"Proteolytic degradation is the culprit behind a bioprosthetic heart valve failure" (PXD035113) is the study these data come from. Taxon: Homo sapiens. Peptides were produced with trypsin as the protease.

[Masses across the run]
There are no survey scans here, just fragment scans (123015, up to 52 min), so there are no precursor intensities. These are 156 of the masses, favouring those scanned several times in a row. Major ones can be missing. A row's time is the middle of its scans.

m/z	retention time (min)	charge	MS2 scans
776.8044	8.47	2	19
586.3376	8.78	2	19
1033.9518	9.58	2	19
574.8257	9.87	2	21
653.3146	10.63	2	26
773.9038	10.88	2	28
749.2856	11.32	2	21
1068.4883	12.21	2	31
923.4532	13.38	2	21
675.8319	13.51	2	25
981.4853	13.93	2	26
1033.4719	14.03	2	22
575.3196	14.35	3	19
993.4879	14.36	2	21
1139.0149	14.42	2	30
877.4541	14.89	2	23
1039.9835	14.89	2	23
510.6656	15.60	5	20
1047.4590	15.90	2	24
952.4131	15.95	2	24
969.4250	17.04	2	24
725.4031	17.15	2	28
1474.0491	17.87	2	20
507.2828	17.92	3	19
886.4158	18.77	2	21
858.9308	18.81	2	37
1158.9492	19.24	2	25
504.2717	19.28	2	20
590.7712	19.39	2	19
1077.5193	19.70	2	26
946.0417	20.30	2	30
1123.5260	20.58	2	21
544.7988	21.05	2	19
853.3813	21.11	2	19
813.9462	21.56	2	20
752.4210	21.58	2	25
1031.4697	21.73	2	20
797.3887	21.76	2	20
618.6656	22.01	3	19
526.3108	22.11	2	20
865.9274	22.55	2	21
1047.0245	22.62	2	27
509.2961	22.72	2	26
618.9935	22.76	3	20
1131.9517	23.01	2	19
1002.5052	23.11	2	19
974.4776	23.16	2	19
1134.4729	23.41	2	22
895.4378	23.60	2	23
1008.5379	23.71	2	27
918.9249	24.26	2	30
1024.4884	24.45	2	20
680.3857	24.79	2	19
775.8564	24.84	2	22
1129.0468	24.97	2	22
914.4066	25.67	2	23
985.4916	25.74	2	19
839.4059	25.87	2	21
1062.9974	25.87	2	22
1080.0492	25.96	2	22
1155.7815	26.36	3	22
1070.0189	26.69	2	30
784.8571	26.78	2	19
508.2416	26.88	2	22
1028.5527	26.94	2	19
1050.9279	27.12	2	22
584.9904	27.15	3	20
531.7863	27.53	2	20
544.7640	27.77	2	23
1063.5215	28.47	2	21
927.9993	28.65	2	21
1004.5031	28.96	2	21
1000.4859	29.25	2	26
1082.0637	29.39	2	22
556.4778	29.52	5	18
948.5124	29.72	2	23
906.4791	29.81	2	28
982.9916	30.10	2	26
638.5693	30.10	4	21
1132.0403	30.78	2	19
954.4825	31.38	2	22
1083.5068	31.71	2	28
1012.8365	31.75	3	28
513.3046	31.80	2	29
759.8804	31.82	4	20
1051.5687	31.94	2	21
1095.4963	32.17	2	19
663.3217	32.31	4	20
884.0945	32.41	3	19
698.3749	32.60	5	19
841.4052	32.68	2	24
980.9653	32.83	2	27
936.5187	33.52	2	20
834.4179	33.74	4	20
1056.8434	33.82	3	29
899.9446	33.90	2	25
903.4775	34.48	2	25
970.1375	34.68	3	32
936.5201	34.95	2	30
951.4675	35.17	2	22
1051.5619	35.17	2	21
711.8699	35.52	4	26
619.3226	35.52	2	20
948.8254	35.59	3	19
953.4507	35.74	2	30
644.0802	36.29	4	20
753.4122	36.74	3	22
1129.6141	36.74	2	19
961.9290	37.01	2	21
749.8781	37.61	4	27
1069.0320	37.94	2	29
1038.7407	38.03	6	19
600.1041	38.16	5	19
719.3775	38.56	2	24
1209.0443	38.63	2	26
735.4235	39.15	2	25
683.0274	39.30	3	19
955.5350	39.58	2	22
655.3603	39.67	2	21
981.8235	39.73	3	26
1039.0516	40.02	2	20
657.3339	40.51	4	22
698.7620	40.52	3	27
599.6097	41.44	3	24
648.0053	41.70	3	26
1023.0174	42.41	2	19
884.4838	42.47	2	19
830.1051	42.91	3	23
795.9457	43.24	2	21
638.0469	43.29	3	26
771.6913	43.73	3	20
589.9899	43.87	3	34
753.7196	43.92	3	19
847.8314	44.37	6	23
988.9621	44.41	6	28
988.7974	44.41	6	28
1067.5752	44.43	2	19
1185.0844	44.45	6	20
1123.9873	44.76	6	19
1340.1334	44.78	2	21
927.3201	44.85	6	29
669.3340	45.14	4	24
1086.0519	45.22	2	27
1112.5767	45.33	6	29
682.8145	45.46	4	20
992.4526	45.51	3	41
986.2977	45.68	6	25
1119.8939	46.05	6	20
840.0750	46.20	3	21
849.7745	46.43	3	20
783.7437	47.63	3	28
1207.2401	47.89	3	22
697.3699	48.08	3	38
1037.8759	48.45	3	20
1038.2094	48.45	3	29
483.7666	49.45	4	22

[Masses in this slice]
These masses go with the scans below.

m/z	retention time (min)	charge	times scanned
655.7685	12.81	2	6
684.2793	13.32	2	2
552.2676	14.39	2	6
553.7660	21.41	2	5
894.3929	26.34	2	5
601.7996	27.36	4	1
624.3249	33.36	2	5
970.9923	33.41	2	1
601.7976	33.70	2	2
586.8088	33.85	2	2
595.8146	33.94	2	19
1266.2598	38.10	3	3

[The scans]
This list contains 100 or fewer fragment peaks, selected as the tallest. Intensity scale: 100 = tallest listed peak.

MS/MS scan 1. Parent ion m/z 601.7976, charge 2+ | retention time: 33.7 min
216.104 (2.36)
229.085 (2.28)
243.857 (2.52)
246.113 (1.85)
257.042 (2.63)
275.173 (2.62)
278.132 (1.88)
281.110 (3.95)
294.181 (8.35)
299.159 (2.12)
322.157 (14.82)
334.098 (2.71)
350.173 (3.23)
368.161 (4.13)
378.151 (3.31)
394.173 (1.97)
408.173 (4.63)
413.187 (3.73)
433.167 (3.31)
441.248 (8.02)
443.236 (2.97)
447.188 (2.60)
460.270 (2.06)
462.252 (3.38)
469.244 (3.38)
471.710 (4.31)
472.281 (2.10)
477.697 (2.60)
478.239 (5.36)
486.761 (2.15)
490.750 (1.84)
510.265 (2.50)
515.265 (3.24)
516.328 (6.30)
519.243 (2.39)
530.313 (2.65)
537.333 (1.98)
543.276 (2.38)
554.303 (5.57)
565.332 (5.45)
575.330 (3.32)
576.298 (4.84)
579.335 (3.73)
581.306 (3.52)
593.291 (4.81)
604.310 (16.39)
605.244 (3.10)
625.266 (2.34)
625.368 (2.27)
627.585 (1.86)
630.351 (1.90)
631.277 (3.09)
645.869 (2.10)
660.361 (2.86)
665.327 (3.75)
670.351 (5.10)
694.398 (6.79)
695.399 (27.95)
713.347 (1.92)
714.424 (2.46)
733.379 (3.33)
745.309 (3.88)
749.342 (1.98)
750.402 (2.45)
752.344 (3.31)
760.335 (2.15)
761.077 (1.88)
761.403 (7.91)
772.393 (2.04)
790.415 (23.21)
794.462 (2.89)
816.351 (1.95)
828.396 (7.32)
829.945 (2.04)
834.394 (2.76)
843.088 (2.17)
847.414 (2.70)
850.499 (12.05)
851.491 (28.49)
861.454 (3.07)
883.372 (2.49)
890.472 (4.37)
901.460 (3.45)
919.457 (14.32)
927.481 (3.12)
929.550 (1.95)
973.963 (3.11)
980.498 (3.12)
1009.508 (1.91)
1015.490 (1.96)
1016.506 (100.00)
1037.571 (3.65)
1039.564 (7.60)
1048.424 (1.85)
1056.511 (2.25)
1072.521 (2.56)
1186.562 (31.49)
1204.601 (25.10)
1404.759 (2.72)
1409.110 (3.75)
Call: WPESVYFFK
Certainty: 99%
Also possible: -
Peak identities:
  1016.51 y(8)
  790.42 y(6)
  604.31 y(4)
  919.46 y(7)
  294.18 y(2)
  441.25 y(3)
  593.29 parent-NH3 2+
  413.19 b(3)
  901.46 y(7)-H2O
  350.17 internal SVY
  772.39 y(6)-H2O

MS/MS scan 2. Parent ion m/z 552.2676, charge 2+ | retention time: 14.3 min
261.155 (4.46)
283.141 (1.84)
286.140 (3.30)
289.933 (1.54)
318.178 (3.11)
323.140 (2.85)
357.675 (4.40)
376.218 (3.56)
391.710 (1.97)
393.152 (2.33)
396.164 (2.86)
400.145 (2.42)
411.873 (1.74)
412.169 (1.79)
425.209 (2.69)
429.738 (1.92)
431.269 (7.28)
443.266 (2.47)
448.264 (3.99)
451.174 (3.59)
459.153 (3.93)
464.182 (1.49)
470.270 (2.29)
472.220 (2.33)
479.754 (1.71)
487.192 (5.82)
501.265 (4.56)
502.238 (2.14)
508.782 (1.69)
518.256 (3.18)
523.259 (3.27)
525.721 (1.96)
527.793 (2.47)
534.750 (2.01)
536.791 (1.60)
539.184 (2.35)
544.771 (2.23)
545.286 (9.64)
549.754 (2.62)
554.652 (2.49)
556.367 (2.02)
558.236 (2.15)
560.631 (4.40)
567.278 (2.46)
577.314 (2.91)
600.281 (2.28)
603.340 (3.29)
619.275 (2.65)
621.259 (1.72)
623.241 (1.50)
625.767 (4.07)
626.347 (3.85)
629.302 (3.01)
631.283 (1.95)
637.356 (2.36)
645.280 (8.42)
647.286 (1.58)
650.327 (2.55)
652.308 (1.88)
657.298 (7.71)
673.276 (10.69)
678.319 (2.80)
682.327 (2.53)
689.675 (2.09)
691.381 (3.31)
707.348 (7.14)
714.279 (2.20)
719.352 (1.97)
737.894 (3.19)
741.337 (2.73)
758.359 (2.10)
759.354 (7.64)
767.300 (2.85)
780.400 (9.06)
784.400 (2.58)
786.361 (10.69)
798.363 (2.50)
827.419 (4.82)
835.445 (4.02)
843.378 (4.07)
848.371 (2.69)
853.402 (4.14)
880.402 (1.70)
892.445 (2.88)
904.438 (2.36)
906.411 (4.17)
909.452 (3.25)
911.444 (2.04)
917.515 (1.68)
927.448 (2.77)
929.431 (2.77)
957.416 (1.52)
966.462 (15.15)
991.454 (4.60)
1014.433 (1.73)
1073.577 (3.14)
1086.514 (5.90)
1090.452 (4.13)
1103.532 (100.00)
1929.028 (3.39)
Call: HGEYWLGNK
Certainty: 99%
Also possible: -
Peak identities:
  1103.53 parent
  966.46 y(8)
  786.36 b(6)
  673.28 b(5)
  780.40 y(6)
  645.28 a(5)
  431.27 y(4)
  487.19 b(4)
  261.16 y(2)
  843.38 b(7)
  909.45 y(7)
  318.18 y(3)
  929.43 a(8)
  758.36 a(6)
  957.42 b(8)

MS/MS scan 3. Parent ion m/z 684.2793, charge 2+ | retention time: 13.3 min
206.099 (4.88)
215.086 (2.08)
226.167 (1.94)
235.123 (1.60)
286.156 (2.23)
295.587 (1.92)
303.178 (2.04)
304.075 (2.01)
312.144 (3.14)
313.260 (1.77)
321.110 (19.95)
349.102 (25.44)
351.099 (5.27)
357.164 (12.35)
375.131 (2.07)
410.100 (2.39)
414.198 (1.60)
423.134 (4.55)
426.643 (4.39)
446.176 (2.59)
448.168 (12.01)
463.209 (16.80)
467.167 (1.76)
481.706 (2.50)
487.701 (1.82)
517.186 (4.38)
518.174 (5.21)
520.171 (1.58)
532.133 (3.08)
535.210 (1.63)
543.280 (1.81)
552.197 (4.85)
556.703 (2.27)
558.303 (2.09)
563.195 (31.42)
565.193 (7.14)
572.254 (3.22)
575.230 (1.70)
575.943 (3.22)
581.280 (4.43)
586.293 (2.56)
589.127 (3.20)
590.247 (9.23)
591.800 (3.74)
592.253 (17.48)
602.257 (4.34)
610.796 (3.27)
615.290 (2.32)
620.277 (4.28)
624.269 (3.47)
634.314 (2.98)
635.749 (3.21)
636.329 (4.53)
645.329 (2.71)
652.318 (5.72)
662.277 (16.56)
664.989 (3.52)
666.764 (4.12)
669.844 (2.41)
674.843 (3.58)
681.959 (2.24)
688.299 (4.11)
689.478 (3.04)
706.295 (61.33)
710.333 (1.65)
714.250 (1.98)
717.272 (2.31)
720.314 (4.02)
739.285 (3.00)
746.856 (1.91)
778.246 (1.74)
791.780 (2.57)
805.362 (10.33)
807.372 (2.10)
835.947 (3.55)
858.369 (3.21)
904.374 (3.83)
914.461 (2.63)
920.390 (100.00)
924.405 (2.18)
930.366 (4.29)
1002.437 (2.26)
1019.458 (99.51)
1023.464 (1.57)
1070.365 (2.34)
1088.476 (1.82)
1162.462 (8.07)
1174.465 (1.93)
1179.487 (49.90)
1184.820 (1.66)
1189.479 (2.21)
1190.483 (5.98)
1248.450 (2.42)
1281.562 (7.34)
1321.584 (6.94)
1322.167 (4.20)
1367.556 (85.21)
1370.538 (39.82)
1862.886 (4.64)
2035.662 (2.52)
Call: (cam)-MC(cam)VDVNEC(cam)QR
Certainty: 85%
Also possible: anything else, probability 15%
Peak identities:
  920.39 y(7)
  1019.46 y(8)
  1367.56 parent
  706.30 y(5)
  1179.49 y(9)
  563.20 b(4)
  349.10 b(2)
  592.25 y(4)
  463.21 y(3)
  448.17 b(3)
  805.36 y(6)
  590.25 y(9) 2+
  1162.46 y(9)-NH3
  1002.44 y(8)-NH3
  375.13 internal C(cam)VD
  303.18 y(2)
  575.23 y(4)-NH3

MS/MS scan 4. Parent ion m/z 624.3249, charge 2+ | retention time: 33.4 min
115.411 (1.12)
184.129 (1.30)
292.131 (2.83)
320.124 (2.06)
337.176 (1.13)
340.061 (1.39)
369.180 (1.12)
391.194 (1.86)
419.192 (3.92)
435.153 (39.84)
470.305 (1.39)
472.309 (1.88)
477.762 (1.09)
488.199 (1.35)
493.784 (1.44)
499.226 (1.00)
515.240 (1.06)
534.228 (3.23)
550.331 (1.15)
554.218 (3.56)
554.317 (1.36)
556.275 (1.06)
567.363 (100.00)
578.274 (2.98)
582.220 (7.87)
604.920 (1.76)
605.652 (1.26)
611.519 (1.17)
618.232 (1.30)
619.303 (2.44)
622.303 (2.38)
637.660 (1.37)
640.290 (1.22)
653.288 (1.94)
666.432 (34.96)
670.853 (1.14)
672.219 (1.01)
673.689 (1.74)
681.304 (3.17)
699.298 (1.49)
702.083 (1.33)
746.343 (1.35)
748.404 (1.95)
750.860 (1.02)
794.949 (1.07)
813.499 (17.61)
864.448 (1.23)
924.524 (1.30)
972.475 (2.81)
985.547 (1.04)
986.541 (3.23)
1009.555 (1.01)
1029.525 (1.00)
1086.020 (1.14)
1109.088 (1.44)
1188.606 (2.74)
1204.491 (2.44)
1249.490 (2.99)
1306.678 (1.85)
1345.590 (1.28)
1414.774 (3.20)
Call: (cam)-DFDFVPPVVR
Certainty: 65%
Also possible: anything else, probability 35%
Peak identities:
  567.36 y(5)
  435.15 b(3)
  666.43 y(6)
  813.50 y(7)
  582.22 b(4)
  292.13 a(2)
  320.12 b(2)
  470.31 y(4)
  550.33 y(5)-NH3

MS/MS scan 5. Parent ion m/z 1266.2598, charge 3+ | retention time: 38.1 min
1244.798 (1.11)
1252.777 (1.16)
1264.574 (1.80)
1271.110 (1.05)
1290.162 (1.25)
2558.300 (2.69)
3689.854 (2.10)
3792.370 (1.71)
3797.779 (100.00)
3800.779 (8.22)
Call: unassigned

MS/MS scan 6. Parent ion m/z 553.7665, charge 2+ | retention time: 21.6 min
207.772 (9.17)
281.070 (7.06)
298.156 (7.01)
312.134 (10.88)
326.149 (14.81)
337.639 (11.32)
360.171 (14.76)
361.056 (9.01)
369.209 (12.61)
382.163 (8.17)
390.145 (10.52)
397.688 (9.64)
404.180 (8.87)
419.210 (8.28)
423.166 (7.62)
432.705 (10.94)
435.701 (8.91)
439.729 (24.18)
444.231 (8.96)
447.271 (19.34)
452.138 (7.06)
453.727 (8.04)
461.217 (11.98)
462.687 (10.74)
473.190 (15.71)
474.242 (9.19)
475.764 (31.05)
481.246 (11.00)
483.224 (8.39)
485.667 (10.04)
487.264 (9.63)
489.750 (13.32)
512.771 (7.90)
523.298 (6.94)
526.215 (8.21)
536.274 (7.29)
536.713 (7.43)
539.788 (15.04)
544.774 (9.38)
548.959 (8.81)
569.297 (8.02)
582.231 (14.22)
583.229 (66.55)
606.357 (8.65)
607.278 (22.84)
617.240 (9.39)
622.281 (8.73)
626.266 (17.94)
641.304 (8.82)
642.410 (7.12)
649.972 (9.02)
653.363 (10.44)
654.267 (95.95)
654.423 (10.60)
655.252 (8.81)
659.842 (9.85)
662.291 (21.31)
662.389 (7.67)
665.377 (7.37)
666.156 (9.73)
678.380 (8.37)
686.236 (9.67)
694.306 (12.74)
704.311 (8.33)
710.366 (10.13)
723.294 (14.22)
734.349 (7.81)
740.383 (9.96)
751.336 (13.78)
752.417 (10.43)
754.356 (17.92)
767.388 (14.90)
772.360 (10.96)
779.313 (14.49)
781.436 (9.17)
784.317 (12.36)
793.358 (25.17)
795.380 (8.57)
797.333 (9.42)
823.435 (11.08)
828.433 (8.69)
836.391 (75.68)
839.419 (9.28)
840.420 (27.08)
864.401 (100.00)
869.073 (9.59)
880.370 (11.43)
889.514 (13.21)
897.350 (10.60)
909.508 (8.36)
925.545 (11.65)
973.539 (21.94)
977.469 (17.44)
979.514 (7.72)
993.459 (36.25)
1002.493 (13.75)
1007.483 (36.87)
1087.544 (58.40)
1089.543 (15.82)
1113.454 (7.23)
Call: IEAASM(cam)SGAGR
Certainty: 40%
Also possible: anything else, probability 60%
Peak identities:
  864.40 y(9)
  993.46 y(10)
  793.36 y(8)
  432.71 y(9) 2+
  704.31 y(7)-H2O

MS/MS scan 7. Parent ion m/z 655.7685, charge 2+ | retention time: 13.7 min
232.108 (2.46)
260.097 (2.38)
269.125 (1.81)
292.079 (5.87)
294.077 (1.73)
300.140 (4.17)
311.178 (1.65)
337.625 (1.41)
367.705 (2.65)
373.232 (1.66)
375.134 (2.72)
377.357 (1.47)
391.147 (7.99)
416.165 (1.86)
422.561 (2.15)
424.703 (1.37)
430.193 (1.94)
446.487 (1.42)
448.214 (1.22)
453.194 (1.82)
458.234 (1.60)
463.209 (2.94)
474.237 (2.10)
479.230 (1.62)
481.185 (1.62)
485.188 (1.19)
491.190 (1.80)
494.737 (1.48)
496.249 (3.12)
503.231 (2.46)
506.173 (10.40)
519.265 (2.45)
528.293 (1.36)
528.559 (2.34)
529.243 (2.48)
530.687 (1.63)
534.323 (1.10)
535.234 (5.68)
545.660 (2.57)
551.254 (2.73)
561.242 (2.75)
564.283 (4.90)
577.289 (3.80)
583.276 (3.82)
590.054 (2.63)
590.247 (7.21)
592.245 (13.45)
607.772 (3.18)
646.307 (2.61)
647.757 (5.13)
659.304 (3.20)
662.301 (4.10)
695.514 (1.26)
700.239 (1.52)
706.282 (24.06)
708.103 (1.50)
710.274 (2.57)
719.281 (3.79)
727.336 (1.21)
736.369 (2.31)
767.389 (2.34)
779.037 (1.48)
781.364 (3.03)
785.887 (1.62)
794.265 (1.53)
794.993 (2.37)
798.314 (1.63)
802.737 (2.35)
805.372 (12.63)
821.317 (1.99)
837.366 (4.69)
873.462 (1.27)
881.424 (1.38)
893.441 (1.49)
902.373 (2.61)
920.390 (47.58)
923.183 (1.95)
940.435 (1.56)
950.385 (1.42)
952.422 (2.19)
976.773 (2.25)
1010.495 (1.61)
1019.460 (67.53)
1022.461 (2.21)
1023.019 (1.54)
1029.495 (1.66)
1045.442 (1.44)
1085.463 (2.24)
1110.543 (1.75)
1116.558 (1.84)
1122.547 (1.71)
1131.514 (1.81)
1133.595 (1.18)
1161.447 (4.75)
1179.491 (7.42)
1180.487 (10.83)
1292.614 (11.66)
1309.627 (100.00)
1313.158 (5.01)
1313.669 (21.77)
Compared with scan 3, this peptide measures about 57.02 Da lighter. Shared peaks include that scan's y(3), y(4), y(6), y(7), y(8), y(9) and y(9) 2+. Shifted by that mass: scan 3's b(2) to 292.08, b(3) to 391.15, b(4) to 506.17.
Call: MC(cam)VDVNEC(cam)QR
Certainty: 99%
Also possible: -
Peak identities:
  1019.46 y(8)
  920.39 y(7)
  592.25 y(4)
  805.37 y(6)
  1180.49 y(9) isotope
  506.17 b(4)
  391.15 b(3)
  1179.49 y(9)
  590.25 y(9) 2+
  292.08 b(2)
  719.28 b(6)
  463.21 y(3)
  375.13 internal C(cam)VD
  902.37 y(7)-H2O

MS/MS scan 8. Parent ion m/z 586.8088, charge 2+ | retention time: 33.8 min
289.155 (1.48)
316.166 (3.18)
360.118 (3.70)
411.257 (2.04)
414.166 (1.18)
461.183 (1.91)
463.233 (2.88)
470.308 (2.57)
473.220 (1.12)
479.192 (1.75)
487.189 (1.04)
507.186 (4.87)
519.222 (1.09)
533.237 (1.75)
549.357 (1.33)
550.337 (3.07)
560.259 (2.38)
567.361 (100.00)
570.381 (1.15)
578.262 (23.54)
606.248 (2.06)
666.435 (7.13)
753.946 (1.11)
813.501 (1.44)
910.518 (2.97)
Call: DFD(-h2o)FVPPVVR
Certainty: 65%
Also possible: D(-h2o)FDFVPPVVR, probability 20%
Same sequence; the site is what is uncertain.
Peak identities, assuming the first:
  567.36 y(5)
  578.26 a(5)
  666.44 y(6)
  507.19 b(4)
  360.12 b(3)
  550.34 y(5)-NH3
  910.52 y(8)
  470.31 y(4)
  606.25 b(5)
  479.19 a(4)
  813.50 y(7)

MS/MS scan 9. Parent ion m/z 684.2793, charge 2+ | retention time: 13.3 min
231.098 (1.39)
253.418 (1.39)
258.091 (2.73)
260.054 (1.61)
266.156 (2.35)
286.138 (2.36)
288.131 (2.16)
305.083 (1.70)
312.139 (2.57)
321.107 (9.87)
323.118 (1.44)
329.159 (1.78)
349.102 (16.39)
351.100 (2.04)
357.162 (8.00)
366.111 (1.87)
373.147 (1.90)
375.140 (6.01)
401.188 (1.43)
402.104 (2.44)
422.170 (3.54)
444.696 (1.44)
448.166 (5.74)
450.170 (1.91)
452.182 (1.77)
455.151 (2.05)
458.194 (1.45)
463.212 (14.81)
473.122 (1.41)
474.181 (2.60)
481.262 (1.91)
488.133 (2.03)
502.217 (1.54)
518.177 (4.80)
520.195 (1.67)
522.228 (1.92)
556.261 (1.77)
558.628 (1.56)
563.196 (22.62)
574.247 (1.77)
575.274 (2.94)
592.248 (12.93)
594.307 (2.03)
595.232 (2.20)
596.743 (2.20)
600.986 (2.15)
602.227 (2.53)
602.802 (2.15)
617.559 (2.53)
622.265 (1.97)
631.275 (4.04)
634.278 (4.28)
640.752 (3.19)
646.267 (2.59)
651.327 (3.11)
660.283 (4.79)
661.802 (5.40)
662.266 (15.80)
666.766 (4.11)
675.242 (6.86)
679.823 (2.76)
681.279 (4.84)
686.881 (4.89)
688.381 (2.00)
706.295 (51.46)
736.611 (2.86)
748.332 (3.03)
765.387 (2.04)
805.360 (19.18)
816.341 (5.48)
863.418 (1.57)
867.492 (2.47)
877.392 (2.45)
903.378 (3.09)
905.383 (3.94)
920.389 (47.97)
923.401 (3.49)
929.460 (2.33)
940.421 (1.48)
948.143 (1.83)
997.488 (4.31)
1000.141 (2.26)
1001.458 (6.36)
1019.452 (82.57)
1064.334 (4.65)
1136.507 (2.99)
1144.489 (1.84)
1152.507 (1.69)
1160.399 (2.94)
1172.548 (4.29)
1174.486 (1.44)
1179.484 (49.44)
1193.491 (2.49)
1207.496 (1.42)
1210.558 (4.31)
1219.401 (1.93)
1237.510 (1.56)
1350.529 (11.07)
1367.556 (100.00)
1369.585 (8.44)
Same precursor as scan 3 and at about the same time. Recurring here: that scan's b(4), y(3), y(4), y(5), y(6), y(7), y(8) and y(9).
Call: (cam)-MC(cam)VDVNEC(cam)QR
Certainty: 80%
Also possible: M(cam)C(cam)VDVNEC(cam)QR, probability 10%
Same sequence; the site is what is uncertain.
Peak identities, assuming the first:
  1367.56 parent
  1019.45 y(8)
  706.30 y(5)
  1179.48 y(9)
  920.39 y(7)
  563.20 b(4)
  805.36 y(6)
  349.10 b(2)
  662.27 b(5)
  463.21 y(3)
  592.25 y(4)
  321.11 a(2)
  1001.46 y(8)-H2O
  448.17 b(3)
  903.38 y(7)-NH3
  574.25 y(4)-H2O
  452.18 y(7)-NH3 2+

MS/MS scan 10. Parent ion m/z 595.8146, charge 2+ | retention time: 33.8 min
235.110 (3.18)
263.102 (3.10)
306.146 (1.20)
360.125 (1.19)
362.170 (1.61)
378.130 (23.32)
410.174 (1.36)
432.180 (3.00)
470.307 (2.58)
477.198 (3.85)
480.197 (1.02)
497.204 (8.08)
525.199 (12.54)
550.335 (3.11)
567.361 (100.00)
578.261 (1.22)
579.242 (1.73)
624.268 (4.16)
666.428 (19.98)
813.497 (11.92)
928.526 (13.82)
Call: DFDFVPPVVR
Certainty: 99%
Also possible: -
Peak identities:
  567.36 y(5)
  378.13 b(3)
  666.43 y(6)
  928.53 y(8)
  525.20 b(4)
  813.50 y(7)
  497.20 a(4)
  624.27 b(5)
  235.11 a(2)
  550.34 y(5)-NH3
  263.10 b(2)
  470.31 y(4)
  362.17 internal DFV
  410.17 internal FDF

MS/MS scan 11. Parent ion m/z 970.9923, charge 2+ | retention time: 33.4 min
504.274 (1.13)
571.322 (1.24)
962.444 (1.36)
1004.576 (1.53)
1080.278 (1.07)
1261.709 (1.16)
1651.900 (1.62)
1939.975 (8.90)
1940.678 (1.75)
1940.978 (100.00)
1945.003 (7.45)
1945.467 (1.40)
Call: SSDFWGEKPNLSYIIGK
Certainty: 60%
Also possible: anything else, probability 40%
Peak identities:
  1940.98 parent
  1651.90 y(14)
  1004.58 y(9)
  1261.71 y(11)

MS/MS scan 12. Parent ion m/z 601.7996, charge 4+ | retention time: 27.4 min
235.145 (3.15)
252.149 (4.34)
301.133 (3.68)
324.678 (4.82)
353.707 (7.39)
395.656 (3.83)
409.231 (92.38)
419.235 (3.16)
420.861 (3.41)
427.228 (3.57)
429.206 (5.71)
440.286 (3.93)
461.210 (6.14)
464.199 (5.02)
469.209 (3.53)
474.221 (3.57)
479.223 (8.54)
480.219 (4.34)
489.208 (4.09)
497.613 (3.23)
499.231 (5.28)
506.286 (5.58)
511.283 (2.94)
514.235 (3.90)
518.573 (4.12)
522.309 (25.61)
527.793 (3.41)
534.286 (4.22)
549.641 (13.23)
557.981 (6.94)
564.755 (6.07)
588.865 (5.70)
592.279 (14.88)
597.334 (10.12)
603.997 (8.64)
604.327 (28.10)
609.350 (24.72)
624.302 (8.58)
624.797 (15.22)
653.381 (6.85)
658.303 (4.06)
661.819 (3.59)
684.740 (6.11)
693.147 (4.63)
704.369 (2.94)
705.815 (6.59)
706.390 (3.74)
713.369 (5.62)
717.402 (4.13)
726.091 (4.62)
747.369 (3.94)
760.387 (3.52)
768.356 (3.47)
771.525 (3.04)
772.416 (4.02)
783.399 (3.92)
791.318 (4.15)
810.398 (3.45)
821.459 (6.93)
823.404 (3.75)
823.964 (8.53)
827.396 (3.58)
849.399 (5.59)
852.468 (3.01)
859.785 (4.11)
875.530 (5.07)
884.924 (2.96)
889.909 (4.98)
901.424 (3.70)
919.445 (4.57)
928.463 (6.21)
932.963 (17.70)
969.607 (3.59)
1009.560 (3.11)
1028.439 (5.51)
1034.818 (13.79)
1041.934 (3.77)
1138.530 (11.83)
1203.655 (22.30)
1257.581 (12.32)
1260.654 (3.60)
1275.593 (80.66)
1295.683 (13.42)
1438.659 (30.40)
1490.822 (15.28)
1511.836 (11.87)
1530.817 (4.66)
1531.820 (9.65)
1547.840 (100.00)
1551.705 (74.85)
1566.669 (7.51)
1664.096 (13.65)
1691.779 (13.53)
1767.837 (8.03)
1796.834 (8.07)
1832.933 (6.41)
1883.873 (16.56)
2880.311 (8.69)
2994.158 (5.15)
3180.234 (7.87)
Call: FTREPQDTYHYLPFSLPHR
Certainty: 90%
Also possible: -
Peak identities:
  409.23 y(3)
  1275.59 b(10)
  1551.71 b(12)
  1438.66 b(11)
  522.31 y(4)
  609.35 y(5)
  1257.58 b(10)-H2O
  1138.53 b(9)
  624.30 y(15) 3+
  479.22 b(8)-H2O 2+
  889.91 b(14)-NH3 2+
  480.22 b(11) 3+
  823.40 y(13) 2+

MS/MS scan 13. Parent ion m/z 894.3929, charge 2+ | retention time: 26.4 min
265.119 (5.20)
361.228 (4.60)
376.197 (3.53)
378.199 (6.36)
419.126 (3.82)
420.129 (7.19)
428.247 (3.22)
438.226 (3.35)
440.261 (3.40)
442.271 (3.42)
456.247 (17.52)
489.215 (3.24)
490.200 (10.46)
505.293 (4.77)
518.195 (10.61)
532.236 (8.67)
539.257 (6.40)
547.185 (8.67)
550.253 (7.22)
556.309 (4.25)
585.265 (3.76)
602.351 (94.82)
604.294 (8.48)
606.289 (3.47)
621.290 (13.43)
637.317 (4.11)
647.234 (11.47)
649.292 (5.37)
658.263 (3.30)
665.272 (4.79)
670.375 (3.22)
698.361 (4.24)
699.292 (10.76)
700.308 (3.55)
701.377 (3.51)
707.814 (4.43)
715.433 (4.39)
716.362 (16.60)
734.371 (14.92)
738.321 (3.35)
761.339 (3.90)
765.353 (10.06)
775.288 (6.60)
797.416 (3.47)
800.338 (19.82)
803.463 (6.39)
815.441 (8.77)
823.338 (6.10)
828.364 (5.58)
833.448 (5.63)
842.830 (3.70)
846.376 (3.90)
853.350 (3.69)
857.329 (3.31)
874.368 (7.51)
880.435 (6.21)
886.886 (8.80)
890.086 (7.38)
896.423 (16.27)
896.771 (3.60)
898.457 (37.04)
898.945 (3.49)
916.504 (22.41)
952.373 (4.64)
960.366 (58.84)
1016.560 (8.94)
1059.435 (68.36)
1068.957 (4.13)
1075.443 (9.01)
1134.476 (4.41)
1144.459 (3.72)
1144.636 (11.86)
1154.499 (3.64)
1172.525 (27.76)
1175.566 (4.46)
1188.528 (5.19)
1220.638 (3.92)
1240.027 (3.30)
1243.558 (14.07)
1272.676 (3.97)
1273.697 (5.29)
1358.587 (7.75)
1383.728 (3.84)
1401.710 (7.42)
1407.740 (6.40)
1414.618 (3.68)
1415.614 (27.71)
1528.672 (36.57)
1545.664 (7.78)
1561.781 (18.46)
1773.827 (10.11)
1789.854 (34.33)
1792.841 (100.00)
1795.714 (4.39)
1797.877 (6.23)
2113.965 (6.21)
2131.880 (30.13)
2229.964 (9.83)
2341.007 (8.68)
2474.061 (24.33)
Call: ADSRDPASDQM(ox)QHWK
Certainty: 85%
Also possible: anything else, probability 15%
Peak identities:
  800.34 b(8)
  1243.56 y(10)
  1075.44 y(8)
  1358.59 y(11)

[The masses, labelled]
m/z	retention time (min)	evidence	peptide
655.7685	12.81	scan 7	MC(cam)VDVNEC(cam)QR
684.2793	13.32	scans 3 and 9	(cam)-MC(cam)VDVNEC(cam)QR
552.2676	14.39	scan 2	HGEYWLGNK
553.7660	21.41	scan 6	IEAASM(cam)SGAGR (only a guess)
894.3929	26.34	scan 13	ADSRDPASDQM(ox)QHWK
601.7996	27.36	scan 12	FTREPQDTYHYLPFSLPHR
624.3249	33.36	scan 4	(cam)-DFDFVPPVVR (uncertain)
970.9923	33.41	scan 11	SSDFWGEKPNLSYIIGK (uncertain)
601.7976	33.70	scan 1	WPESVYFFK
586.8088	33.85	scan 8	DFD(-h2o)FVPPVVR (site uncertain)
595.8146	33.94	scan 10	DFDFVPPVVR
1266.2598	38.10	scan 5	unassigned